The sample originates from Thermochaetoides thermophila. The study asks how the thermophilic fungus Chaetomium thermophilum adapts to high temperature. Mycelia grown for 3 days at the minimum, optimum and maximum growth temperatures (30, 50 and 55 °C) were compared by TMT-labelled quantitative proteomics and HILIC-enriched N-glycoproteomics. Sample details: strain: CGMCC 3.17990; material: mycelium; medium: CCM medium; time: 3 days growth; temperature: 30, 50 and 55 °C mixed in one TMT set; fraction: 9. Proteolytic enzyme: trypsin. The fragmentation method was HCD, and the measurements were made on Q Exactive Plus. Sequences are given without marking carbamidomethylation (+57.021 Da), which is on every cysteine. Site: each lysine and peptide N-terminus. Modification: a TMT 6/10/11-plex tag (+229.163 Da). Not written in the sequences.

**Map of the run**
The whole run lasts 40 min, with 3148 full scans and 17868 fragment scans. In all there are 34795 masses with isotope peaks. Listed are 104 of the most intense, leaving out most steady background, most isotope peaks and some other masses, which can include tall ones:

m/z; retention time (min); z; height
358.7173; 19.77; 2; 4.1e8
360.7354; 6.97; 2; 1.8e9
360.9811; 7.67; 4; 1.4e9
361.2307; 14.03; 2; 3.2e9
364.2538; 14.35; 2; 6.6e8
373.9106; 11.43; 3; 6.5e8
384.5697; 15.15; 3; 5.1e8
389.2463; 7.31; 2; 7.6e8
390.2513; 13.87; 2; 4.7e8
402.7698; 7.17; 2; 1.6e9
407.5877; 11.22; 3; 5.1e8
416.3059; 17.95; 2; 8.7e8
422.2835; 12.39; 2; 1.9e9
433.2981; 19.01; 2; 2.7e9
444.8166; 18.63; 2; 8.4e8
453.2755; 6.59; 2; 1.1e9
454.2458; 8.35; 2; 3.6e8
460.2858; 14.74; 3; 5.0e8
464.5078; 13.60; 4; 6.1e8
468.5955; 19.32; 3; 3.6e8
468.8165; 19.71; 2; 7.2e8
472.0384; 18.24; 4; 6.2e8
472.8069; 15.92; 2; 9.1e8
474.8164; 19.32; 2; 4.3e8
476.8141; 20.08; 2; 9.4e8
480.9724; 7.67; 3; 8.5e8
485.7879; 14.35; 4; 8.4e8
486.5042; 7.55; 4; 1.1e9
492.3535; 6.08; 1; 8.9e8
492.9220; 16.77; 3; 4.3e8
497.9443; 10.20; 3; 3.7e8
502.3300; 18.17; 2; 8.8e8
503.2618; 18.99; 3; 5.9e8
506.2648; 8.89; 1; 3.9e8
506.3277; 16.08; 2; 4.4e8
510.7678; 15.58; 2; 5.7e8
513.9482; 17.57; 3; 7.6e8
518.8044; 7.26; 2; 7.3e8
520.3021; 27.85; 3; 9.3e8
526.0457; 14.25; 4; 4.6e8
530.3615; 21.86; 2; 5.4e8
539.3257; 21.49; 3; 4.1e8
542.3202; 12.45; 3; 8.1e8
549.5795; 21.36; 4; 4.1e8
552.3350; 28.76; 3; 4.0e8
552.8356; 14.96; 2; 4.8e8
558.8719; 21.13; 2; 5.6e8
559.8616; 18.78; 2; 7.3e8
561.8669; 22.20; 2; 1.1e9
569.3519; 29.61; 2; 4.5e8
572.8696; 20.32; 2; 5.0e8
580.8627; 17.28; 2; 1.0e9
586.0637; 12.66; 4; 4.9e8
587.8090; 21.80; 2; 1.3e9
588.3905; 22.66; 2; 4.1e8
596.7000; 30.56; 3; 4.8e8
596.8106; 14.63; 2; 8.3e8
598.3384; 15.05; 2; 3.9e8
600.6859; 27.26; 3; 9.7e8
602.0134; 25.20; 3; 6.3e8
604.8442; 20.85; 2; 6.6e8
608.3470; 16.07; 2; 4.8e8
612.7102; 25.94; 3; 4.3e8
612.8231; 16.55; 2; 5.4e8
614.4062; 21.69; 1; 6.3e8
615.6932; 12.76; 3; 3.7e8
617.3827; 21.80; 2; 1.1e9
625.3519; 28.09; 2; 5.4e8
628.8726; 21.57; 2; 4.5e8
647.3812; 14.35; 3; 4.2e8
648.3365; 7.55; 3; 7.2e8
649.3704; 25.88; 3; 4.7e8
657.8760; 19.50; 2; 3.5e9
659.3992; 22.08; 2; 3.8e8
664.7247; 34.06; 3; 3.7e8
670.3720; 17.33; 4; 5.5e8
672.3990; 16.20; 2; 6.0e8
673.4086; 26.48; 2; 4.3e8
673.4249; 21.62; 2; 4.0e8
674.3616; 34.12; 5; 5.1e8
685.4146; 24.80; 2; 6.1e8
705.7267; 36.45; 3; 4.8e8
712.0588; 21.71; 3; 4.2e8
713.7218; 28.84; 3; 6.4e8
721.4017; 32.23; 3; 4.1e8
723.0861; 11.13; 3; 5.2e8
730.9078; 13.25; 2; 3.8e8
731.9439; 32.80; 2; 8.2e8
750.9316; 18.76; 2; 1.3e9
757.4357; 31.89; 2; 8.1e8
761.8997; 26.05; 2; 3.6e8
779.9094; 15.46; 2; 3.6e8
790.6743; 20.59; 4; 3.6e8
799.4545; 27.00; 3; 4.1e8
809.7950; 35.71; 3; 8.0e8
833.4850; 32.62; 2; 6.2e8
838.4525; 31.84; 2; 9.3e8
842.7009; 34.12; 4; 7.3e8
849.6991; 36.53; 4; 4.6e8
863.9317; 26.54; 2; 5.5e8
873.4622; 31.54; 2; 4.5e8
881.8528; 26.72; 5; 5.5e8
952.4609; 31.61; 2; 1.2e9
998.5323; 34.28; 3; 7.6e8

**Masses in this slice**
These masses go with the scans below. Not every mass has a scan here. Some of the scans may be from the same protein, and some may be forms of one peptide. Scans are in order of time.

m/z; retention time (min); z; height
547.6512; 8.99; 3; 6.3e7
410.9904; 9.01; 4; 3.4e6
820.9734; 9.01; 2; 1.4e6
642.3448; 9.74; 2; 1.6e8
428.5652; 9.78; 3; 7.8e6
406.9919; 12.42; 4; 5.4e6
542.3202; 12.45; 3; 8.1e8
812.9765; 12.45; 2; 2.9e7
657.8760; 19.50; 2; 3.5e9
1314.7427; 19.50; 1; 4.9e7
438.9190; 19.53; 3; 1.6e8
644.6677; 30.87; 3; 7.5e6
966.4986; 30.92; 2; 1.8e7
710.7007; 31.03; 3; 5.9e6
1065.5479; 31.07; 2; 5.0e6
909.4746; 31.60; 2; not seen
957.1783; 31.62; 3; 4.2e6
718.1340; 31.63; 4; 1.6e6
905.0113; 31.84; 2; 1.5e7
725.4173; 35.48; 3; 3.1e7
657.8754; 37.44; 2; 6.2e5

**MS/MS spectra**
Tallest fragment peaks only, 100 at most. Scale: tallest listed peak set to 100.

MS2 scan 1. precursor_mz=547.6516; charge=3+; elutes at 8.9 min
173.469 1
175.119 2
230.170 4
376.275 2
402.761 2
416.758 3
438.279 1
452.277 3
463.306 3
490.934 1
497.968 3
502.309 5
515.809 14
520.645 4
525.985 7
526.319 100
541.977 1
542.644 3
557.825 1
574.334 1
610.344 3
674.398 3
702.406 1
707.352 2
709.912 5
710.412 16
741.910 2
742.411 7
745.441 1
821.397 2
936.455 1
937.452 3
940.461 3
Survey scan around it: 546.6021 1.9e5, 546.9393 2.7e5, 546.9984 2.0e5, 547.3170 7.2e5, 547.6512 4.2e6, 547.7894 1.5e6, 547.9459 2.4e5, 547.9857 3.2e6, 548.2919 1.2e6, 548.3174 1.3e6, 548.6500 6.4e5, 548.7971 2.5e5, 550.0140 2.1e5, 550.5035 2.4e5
Putative peptide: KGGMAQM(ox)SK
Certainty: 90%
Protein: Glucanase (CTHT_0031000, G0S477, Chaetomium thermophilum)
Fragment ions: 230.170 intact tag, 376.275 y1, 416.758 b4^2, 452.277 b5^2, 463.306 y2, 526.319 parent-CH4SO^3, 541.977 parent-NH3^3, 610.344 y3, 674.398 y4-CH4SO, 745.441 y5-CH4SO

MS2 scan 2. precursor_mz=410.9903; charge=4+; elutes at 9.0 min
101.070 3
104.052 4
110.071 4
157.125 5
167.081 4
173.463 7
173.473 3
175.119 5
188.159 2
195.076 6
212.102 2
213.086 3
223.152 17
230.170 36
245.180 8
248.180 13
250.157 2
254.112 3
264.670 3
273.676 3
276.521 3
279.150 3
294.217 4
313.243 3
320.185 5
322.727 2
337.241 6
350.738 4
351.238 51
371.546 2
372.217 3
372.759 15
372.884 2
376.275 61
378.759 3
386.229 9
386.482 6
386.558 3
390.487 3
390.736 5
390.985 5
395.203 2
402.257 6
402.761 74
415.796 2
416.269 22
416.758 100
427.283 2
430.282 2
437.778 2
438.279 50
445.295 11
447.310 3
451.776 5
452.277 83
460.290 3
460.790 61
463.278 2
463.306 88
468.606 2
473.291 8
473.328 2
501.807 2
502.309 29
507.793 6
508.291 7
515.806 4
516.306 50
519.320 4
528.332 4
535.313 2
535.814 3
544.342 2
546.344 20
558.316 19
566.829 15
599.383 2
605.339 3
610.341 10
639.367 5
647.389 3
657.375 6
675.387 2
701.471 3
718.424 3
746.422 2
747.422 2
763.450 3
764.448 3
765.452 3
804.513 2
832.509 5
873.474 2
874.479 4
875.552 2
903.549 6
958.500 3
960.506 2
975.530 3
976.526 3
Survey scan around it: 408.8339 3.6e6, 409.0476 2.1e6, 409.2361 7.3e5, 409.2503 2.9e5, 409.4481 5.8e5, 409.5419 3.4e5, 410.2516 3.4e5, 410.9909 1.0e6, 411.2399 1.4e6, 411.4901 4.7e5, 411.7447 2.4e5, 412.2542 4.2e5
Same neutral mass as scan 1, at another charge and at about the same time. The peaks in common include scan 1's b4^2, b5^2, y1, y2 and y3.
Putative peptide: KGGMAQM(ox)SK
Certainty: 99%
Protein: Glucanase (CTHT_0031000, G0S477, Chaetomium thermophilum)
Fragment ions: 101.070 immonium Q, 104.052 immonium M, 223.152 y2-H2O^2, 230.170 intact tag, 294.217 b1^2, 322.727 b2^2, 351.238 b3^2, 376.275 y1, 416.758 b4^2, 445.295 y2-H2O, 452.277 b5^2, 463.306 y2, 507.793 b6-NH3^2, 508.291 b6-NH3^2 isotope, 516.306 b6^2, 546.344 y3-CH4SO, 610.341 y3, 701.471 b3, 804.513 a4, 832.509 b4, 875.552 a5, 903.549 b5

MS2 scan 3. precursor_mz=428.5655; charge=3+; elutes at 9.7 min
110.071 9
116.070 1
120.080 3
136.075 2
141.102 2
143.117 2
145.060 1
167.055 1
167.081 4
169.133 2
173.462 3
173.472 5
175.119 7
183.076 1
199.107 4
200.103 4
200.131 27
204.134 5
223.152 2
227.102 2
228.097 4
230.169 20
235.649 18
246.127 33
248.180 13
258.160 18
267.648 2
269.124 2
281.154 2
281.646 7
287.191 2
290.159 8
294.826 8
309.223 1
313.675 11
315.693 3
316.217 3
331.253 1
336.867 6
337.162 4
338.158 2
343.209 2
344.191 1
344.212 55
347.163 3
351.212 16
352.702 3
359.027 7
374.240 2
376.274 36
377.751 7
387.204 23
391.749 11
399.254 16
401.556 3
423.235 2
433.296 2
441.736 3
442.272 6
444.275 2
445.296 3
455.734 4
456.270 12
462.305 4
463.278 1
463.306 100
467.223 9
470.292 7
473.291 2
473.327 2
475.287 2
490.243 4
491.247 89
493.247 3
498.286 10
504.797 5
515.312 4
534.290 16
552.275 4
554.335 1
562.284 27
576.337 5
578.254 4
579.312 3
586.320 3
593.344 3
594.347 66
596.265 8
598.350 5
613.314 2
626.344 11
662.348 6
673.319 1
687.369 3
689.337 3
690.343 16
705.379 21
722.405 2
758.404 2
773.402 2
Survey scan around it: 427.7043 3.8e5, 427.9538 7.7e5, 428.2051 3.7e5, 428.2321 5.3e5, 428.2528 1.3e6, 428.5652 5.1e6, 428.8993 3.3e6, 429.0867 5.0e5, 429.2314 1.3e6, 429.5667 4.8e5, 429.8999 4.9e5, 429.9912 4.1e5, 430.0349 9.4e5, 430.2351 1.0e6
Relative to scan 2, this peptide measures about 357.26 Da lighter. The peaks in common include that scan's y1 and y2. Moved by the same mass: that scan's b3 to 344.212 (b2 here).
Putative peptide: GGM(ox)AQMSK
Certainty: 99%
Protein: Glucanase (CTHT_0031000, G0S477, Chaetomium thermophilum)
Fragment ions: 200.103 internal AQ, 223.152 y2-H2O^2, 230.169 intact tag, 287.191 b1, 316.217 a2, 344.212 b2, 352.702 y4-H2O^2, 376.274 y1, 445.296 y2-H2O, 463.306 y2, 490.243 y7-H2O^2, 491.247 b3, 498.286 b4-CH4SO, 534.290 a4, 562.284 b4, 576.337 y3-H2O, 594.347 y3, 626.344 b5-CH4SO, 662.348 a5, 673.319 b5-NH3, 690.343 b5, 705.379 y4-NH3, 722.405 y4

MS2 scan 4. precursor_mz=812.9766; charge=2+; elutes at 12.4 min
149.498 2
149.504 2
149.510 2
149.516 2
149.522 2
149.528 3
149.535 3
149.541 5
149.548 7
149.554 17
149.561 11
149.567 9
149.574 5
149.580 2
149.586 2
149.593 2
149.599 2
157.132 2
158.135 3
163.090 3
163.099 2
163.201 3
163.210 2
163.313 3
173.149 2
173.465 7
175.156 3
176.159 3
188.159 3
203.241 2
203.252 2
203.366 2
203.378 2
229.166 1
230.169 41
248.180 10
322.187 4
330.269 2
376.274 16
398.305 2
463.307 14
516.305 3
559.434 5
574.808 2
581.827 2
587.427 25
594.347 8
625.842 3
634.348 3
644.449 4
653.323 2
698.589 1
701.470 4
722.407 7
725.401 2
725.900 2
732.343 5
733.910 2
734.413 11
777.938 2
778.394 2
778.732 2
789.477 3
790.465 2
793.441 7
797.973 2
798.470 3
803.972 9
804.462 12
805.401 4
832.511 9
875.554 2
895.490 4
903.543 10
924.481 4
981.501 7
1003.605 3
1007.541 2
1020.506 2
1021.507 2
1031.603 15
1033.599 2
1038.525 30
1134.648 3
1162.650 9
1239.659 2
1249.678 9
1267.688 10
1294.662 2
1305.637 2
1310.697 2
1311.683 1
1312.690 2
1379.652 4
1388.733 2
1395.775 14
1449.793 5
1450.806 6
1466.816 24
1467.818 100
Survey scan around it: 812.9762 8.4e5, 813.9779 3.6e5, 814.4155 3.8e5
Relative to scan 2, the neutral mass is about 15.99 Da lighter. The peaks in common include that scan's b3, b4, b5, b6^2, y1 and y2. Shifted by that mass: scan 2's y3 to 594.347.
Putative peptide: KGGMAQMSK
Certainty: 99%
Protein: Glucanase (CTHT_0031000, G0S477, Chaetomium thermophilum)
Fragment ions: 230.169 intact tag, 376.274 y1, 463.307 y2, 516.305 b6^2, 559.434 a1, 581.827 b7^2, 587.427 b1, 594.347 y3, 644.449 b2, 701.470 b3, 722.407 y4, 793.441 y5, 803.972 parent-H2O^2, 804.462 parent-NH3^2, 832.511 b4, 875.554 a5, 903.543 b5, 924.481 y6, 981.501 y7, 1003.605 a6, 1020.506 y8-H2O, 1021.507 y8-NH3, 1031.603 b6, 1038.525 y8, 1134.648 a7, 1162.650 b7, 1249.678 b8

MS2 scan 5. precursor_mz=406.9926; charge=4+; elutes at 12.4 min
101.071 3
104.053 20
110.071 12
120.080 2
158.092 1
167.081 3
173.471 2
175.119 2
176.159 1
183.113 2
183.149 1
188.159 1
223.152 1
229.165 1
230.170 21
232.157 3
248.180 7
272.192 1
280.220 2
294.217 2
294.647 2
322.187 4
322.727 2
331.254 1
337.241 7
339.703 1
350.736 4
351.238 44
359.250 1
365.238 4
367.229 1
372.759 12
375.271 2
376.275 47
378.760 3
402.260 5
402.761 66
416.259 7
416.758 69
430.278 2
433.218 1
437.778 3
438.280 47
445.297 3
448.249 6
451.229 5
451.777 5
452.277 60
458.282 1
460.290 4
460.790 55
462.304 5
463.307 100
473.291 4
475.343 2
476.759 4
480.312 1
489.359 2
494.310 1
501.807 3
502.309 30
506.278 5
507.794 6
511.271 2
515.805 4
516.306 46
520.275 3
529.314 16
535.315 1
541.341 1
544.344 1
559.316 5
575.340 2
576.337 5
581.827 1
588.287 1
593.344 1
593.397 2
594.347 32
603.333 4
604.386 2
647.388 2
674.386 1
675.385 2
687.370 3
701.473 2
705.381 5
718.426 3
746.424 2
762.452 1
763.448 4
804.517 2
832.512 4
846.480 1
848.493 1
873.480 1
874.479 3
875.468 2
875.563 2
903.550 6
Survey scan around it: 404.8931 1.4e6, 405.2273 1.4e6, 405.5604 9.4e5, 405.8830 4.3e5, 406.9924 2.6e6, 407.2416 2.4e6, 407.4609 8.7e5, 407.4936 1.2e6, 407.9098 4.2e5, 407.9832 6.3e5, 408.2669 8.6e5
The same neutral mass as scan 4, in a different charge state and at about the same time. The peaks in common include that scan's b3, b4, b5, b6^2, b7^2, y1, y2 and y3.
Putative peptide: KGGMAQMSK
Certainty: 99%
Protein: Glucanase (CTHT_0031000, G0S477, Chaetomium thermophilum)
Fragment ions: 101.071 immonium Q, 104.053 immonium M, 223.152 y2-H2O^2, 230.170 intact tag, 232.157 y2^2, 294.217 b1^2, 322.727 b2^2, 351.238 b3^2, 359.250 y1-NH3, 376.275 y1, 416.758 b4^2, 445.297 y2-H2O, 452.277 b5^2, 463.307 y2, 507.794 b6-NH3^2, 516.306 b6^2, 576.337 y3-H2O, 581.827 b7^2, 594.347 y3, 701.473 b3, 705.381 y4-NH3, 804.517 a4, 832.512 b4, 903.550 b5

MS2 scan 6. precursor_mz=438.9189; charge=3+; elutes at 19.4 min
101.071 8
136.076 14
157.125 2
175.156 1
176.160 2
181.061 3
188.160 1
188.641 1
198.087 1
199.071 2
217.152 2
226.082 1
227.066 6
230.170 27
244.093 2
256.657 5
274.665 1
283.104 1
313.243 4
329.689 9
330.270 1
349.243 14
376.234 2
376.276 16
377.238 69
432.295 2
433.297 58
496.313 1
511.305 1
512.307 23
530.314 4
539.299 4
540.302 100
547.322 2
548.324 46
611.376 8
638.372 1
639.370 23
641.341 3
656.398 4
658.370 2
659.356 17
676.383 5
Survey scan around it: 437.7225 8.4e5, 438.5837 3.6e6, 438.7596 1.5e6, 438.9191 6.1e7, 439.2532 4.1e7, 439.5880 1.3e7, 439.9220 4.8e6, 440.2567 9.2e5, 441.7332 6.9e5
Putative peptide: FYVQDGK
Certainty: 99%
Protein: Glucanase (CTHT_0031000, G0S477, Chaetomium thermophilum)
Fragment ions: 101.071 immonium Q, 136.076 immonium Y, 188.641 y1^2, 217.152 y2^2, 230.170 intact tag, 244.093 internal QD, 274.665 y3^2, 329.689 y4-H2O^2, 349.243 a1, 376.276 y1, 377.238 b1, 433.297 y2, 512.307 a2, 530.314 y3-H2O, 540.302 b2, 548.324 y3, 611.376 a3, 639.370 b3, 658.370 y4-H2O, 659.356 y4-NH3, 676.383 y4

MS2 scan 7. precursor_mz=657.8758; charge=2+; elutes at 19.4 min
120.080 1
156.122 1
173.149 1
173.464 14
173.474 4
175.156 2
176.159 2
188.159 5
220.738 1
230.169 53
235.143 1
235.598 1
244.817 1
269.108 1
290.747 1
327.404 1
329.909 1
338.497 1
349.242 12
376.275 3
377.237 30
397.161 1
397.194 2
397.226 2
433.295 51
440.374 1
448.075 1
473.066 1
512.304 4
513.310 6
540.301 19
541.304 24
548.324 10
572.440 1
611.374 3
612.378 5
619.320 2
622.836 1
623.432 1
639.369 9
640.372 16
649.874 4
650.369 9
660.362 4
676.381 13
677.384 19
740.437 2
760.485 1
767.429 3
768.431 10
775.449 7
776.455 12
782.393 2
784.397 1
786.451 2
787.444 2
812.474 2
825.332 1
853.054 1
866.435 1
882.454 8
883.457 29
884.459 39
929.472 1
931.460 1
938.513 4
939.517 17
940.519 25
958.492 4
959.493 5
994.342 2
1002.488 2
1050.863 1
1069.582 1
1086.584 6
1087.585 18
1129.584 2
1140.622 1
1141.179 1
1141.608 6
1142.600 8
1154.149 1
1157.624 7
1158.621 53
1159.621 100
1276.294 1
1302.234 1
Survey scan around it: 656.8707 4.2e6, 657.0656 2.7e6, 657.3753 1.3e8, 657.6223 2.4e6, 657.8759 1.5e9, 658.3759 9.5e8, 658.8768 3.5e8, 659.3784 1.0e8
The same neutral mass as scan 6, at another charge and at about the same time. Shared peaks include scan 6's b1, b2, b3, y1, y2, y3 and y4.
Putative peptide: FYVQDGK
Certainty: 99%
Protein: Glucanase (CTHT_0031000, G0S477, Chaetomium thermophilum)
Fragment ions: 120.080 immonium F, 230.169 intact tag, 349.242 a1, 376.275 y1, 377.237 b1, 433.295 y2, 512.304 a2, 540.301 b2, 548.324 y3, 611.374 a3, 639.369 b3, 676.381 y4, 767.429 b4, 775.449 y5, 882.454 b5, 938.513 y6

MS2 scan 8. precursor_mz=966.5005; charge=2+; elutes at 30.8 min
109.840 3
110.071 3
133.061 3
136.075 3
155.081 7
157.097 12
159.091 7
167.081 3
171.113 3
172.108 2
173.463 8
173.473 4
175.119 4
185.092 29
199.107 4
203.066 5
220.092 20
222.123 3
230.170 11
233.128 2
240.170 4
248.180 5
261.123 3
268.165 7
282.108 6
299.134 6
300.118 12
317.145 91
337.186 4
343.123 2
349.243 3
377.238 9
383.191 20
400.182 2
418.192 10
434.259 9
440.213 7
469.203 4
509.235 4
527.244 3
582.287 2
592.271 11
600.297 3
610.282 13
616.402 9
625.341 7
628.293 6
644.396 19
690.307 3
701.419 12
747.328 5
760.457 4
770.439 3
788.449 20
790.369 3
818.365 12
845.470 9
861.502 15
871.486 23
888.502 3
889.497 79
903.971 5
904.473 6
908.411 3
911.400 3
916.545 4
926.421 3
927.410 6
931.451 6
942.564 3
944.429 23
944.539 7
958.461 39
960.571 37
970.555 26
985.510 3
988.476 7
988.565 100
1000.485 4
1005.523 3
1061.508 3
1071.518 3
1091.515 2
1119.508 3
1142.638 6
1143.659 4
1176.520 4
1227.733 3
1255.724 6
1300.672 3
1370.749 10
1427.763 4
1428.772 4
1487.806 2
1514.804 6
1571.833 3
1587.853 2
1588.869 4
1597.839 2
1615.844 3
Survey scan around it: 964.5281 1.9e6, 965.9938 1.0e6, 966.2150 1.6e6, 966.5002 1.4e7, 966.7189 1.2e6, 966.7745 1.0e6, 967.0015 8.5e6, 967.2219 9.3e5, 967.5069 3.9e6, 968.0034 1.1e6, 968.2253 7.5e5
Putative peptide: FGPIGSTVPGLDGSTPSN
Certainty: 99%
Protein: Glucanase (CTHT_0031000, G0S477, Chaetomium thermophilum)
Fragment ions: 133.061 y1, 155.081 internal GP, 157.097 internal PS-CO, 167.081 internal PS-H2O, 171.113 internal IG, 185.092 internal PS, 199.107 internal TP, 203.066 y2-NH3, 220.092 y2, 230.170 intact tag, 268.165 internal GPI, 299.134 y3-H2O, 300.118 y3-NH3, 317.145 y3, 349.243 a1, 377.238 b1, 383.191 internal PGLD, 400.182 y4-H2O, 418.192 y4, 434.259 b2, 440.213 internal PGLDG, 527.244 internal PGLDGS, 616.402 a4, 644.396 b4, 701.419 b5, 760.457 a6, 770.439 b6-H2O, 788.449 b6, 861.502 a7, 871.486 b7-H2O, 889.497 b7, 926.421 y10-H2O, 927.410 y10-NH3, 944.429 y10, 960.571 a8, 970.555 b8-H2O, 988.565 b8, 1142.638 b10, 1227.733 a11, 1255.724 b11, 1370.749 b12, 1427.763 b13, 1428.772 b13 isotope, 1514.804 b14, 1587.853 a15, 1588.869 a15 isotope, 1597.839 b15-H2O, 1615.844 b15

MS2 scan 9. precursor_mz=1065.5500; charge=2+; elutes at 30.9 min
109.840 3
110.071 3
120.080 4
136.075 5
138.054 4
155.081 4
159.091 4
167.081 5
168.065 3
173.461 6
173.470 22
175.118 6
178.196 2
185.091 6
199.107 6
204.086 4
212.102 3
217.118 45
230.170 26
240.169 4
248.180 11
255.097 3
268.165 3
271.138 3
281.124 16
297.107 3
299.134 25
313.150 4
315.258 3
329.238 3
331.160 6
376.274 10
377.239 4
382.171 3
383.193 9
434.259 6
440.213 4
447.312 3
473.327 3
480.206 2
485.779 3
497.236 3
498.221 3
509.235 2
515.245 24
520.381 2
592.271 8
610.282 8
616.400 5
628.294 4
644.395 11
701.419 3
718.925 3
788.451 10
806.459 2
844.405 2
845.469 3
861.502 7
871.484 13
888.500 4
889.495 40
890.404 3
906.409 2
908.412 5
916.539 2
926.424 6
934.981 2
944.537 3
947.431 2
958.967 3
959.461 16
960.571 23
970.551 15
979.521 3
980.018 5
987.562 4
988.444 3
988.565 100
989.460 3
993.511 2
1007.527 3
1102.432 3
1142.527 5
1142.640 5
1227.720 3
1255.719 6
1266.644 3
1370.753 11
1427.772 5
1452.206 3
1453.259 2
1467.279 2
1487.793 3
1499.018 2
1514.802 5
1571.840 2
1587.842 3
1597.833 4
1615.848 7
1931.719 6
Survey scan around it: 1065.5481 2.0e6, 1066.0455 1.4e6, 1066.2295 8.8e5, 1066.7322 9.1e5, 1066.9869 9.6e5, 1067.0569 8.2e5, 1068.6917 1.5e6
Compared with scan 8, this peptide measures about 198.10 Da heavier. Recurring here: scan 8's b7, b8, b10, b11, b12, b13, b14 and b15. Shifted by that mass: that scan's y1 to 331.160 (y3 here), y3 to 515.245 (y5 here), y10 to 1142.527 (y12 here).
Putative peptide: FGPIGSTVPGLDGSTPSNPT
Certainty: 99%
Protein: Glucanase (CTHT_0031000, G0S477, Chaetomium thermophilum)
Fragment ions: 120.080 immonium F, 155.081 internal GP, 167.081 internal PS-H2O, 185.091 internal PS, 199.107 y2-H2O, 212.102 internal NP, 217.118 y2, 230.170 intact tag, 268.165 internal GPI, 281.124 internal PSN-H2O, 299.134 internal PSN, 313.150 y3-H2O, 331.160 y3, 377.239 b1, 383.193 internal PGLD, 434.259 b2, 440.213 internal PGLDG, 497.236 y5-H2O, 498.221 y5-NH3, 515.245 y5, 616.400 a4, 644.395 b4, 701.419 b5, 788.451 b6, 861.502 a7, 871.484 b7-H2O, 889.495 b7, 960.571 a8, 970.551 b8-H2O, 988.565 b8, 1142.527 y12, 1142.640 b10, 1227.720 a11, 1255.719 b11, 1370.753 b12, 1427.772 b13, 1514.802 b14, 1597.833 b15-H2O, 1615.848 b15

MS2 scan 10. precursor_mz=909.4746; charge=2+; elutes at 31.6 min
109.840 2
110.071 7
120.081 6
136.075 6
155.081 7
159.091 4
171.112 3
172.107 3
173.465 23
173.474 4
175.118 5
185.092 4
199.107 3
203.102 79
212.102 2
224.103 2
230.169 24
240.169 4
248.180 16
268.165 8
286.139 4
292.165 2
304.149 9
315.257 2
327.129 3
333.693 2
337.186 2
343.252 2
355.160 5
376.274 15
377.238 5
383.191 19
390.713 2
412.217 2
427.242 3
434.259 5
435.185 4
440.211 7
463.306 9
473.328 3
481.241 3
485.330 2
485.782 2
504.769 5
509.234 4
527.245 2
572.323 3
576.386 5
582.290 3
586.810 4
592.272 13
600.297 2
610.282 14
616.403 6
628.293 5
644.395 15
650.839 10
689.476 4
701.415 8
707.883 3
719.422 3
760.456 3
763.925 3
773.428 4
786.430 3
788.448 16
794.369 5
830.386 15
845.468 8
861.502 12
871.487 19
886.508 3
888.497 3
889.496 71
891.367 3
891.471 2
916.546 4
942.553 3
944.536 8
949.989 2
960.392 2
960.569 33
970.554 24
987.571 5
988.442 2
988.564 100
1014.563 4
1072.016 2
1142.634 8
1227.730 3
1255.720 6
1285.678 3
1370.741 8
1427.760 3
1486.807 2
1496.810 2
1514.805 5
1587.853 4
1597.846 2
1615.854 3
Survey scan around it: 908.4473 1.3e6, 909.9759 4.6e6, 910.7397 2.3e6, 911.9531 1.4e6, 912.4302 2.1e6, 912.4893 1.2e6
Against scan 8, the neutral mass is about 114.05 Da lighter. Shared peaks include scan 8's b7, b8, b10, b11, b12, b13, b14 and b15. Moved by the same mass: scan 8's y4 to 304.149 (y3 here), y10 to 830.386 (y9 here).
Putative peptide: FGPIGSTVPGLDGSTPS
Certainty: 99%
Protein: Glucanase (CTHT_0031000, G0S477, Chaetomium thermophilum)
Fragment ions: 120.081 immonium F, 155.081 internal GP, 171.112 internal IG, 185.092 y2-H2O, 199.107 internal TP, 203.102 y2, 230.169 intact tag, 268.165 internal GPI, 286.139 y3-H2O, 304.149 y3, 377.238 b1, 383.191 internal PGLD, 434.259 b2, 440.211 internal PGLDG, 527.245 internal PGLDGS, 616.403 a4, 644.395 b4, 701.415 b5, 760.456 a6, 788.448 b6, 830.386 y9, 861.502 a7, 871.487 b7-H2O, 889.496 b7, 960.569 a8, 970.554 b8-H2O, 988.564 b8, 1142.634 b10, 1227.730 a11, 1255.720 b11, 1370.741 b12, 1427.760 b13, 1486.807 a14, 1514.805 b14, 1587.853 a15, 1597.846 b15-H2O, 1615.854 b15

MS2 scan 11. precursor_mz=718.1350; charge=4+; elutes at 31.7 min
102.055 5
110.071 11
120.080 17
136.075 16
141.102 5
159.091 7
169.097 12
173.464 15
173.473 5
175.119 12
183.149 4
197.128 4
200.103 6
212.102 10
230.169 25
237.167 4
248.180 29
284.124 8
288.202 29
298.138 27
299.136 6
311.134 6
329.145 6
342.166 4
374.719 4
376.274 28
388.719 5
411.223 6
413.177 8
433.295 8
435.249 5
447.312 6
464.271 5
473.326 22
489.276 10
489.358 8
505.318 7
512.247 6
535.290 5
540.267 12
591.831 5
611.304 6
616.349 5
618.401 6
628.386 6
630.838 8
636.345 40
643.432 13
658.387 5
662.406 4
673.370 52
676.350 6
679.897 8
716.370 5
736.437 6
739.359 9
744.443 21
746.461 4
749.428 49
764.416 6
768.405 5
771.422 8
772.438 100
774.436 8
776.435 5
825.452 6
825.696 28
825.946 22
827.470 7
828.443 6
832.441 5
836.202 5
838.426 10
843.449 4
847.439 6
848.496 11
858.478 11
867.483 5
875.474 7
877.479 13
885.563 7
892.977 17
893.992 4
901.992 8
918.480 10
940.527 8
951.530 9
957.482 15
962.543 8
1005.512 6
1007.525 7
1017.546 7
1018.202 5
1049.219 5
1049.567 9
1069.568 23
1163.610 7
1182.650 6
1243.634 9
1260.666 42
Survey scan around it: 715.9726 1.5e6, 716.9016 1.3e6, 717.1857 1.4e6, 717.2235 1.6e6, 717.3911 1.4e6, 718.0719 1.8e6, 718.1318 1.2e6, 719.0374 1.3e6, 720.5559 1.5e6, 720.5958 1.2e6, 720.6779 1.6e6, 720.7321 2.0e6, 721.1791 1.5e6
Putative peptide: PTTSGVPAEIEAQVPNSNVIFSNIR
Certainty: 99%
Protein: Glucanase (CTHT_0031000, G0S477, Chaetomium thermophilum)
Fragment ions: 102.055 immonium E, 120.080 immonium F, 175.119 y1, 230.169 intact tag, 288.202 y2, 298.138 internal PAE, 299.136 internal PNS, 311.134 internal EAQ-H2O, 329.145 internal EAQ, 411.223 internal PAEI, 413.177 internal PNSN, 489.276 y4, 512.247 internal PNSNV, 540.267 internal PAEIE, 611.304 internal PAEIEA, 616.349 b4, 630.838 y11^2, 636.345 y5, 673.370 b5, 744.443 a6, 749.428 y6, 772.438 b6, 848.496 y7, 940.527 b8, 962.543 y8, 1049.567 y9, 1069.568 b9, 1163.610 y10, 1182.650 b10, 1243.634 y11-NH3, 1260.666 y11

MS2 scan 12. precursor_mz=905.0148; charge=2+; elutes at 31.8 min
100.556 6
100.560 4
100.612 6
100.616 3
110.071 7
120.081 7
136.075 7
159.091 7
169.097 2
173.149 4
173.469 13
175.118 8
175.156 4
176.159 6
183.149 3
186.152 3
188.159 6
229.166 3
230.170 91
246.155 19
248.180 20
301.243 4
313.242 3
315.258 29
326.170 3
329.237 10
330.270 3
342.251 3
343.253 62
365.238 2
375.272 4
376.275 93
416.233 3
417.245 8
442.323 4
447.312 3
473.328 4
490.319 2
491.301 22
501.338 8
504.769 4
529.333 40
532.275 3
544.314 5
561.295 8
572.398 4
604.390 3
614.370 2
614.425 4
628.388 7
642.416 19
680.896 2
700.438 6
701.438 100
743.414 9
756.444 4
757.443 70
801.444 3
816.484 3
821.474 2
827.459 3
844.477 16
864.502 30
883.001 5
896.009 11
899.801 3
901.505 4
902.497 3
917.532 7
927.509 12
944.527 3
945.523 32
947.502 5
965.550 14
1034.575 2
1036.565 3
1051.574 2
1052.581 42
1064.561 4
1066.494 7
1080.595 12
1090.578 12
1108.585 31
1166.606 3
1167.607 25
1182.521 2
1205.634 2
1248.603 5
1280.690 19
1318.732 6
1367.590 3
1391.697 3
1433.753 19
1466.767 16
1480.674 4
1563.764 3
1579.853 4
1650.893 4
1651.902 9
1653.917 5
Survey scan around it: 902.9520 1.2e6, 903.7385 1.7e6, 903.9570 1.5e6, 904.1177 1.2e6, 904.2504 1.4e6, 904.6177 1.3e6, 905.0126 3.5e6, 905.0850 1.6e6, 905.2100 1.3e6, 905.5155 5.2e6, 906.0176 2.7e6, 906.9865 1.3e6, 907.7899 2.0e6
Putative peptide: LWLDSTYPIDK
Certainty: 99%
Protein: Glucanase (CTHT_0031000, G0S477, Chaetomium thermophilum)
Fragment ions: 136.075 immonium Y, 159.091 immonium W, 230.170 intact tag, 315.258 a1, 326.170 internal PID, 343.253 b1, 376.275 y1, 491.301 y2, 501.338 a2, 529.333 b2, 604.390 y3, 614.425 a3, 642.416 b3, 701.438 y4, 757.443 b4, 816.484 a5, 844.477 b5, 864.502 y5, 896.009 parent-H2O^2, 917.532 a6, 927.509 b6-H2O, 945.523 b6, 965.550 y6, 1034.575 y7-H2O, 1052.581 y7, 1080.595 a7, 1090.578 b7-H2O, 1108.585 b7, 1167.607 y8, 1205.634 b8, 1280.690 y9, 1318.732 b9, 1433.753 b10, 1466.767 y10

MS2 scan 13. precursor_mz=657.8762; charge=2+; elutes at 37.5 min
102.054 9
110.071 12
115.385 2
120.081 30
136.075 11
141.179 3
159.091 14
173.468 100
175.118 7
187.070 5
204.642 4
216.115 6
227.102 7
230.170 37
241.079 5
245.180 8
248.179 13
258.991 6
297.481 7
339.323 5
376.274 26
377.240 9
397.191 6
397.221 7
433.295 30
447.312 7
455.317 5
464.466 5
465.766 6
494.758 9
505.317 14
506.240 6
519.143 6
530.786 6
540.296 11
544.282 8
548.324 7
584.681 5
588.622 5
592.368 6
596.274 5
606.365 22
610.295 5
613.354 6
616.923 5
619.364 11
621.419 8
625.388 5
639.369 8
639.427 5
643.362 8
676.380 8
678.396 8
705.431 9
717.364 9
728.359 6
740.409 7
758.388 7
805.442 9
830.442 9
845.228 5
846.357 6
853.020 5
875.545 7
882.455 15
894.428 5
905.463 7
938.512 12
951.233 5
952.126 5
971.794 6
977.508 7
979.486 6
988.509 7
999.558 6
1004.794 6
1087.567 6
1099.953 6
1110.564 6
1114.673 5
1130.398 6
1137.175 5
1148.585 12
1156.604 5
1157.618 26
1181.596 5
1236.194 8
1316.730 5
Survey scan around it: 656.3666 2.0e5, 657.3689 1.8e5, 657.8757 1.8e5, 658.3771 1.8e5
The same precursor as scan 7, but 18 min later. Recurring here: scan 7's b2, b3, b5, y1, y2, y3, y4 and y6.
Putative peptide: FYVQDGK
Certainty: 99%
Protein: Glucanase (CTHT_0031000, G0S477, Chaetomium thermophilum)
Fragment ions: 120.081 immonium F, 136.075 immonium Y, 230.170 intact tag, 376.274 y1, 377.240 b1, 433.295 y2, 540.296 b2, 548.324 y3, 639.369 b3, 676.380 y4, 882.455 b5, 938.512 y6

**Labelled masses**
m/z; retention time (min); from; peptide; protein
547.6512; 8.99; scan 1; KGGMAQM(ox)SK; Glucanase (G0S477)
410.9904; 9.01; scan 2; KGGMAQM(ox)SK; Glucanase (G0S477)
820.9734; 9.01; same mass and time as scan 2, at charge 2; KGGMAQM(ox)SK; Glucanase (G0S477)
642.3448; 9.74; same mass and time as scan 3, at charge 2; GGM(ox)AQMSK; Glucanase (G0S477)
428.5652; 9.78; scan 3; GGM(ox)AQMSK; Glucanase (G0S477)
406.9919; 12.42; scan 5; KGGMAQMSK; Glucanase (G0S477)
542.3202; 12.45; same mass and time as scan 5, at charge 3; KGGMAQMSK; Glucanase (G0S477)
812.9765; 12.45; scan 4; KGGMAQMSK; Glucanase (G0S477)
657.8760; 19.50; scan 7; FYVQDGK; Glucanase (G0S477)
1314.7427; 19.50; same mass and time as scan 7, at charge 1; FYVQDGK; Glucanase (G0S477)
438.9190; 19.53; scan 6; FYVQDGK; Glucanase (G0S477)
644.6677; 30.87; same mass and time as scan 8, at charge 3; FGPIGSTVPGLDGSTPSN; Glucanase (G0S477)
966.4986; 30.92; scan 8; FGPIGSTVPGLDGSTPSN; Glucanase (G0S477)
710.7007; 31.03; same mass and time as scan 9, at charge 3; FGPIGSTVPGLDGSTPSNPT; Glucanase (G0S477)
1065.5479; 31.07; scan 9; FGPIGSTVPGLDGSTPSNPT; Glucanase (G0S477)
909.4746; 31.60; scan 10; FGPIGSTVPGLDGSTPS; Glucanase (G0S477)
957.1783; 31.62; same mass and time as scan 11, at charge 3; PTTSGVPAEIEAQVPNSNVIFSNIR; Glucanase (G0S477)
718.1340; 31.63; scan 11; PTTSGVPAEIEAQVPNSNVIFSNIR; Glucanase (G0S477)
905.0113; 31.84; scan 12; LWLDSTYPIDK; Glucanase (G0S477)
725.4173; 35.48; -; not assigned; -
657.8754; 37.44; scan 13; FYVQDGK; Glucanase (G0S477)

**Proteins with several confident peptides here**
- Scans 1, 2, 3, 4, 5, 6, 7, 8, 9, 10, 11, 12 and 13: 8 peptides of Glucanase (CTHT_0031000, G0S477, Chaetomium thermophilum). These scans cover residues 325-331, 369-377, 398-408 and 420-464 of its 530 residues.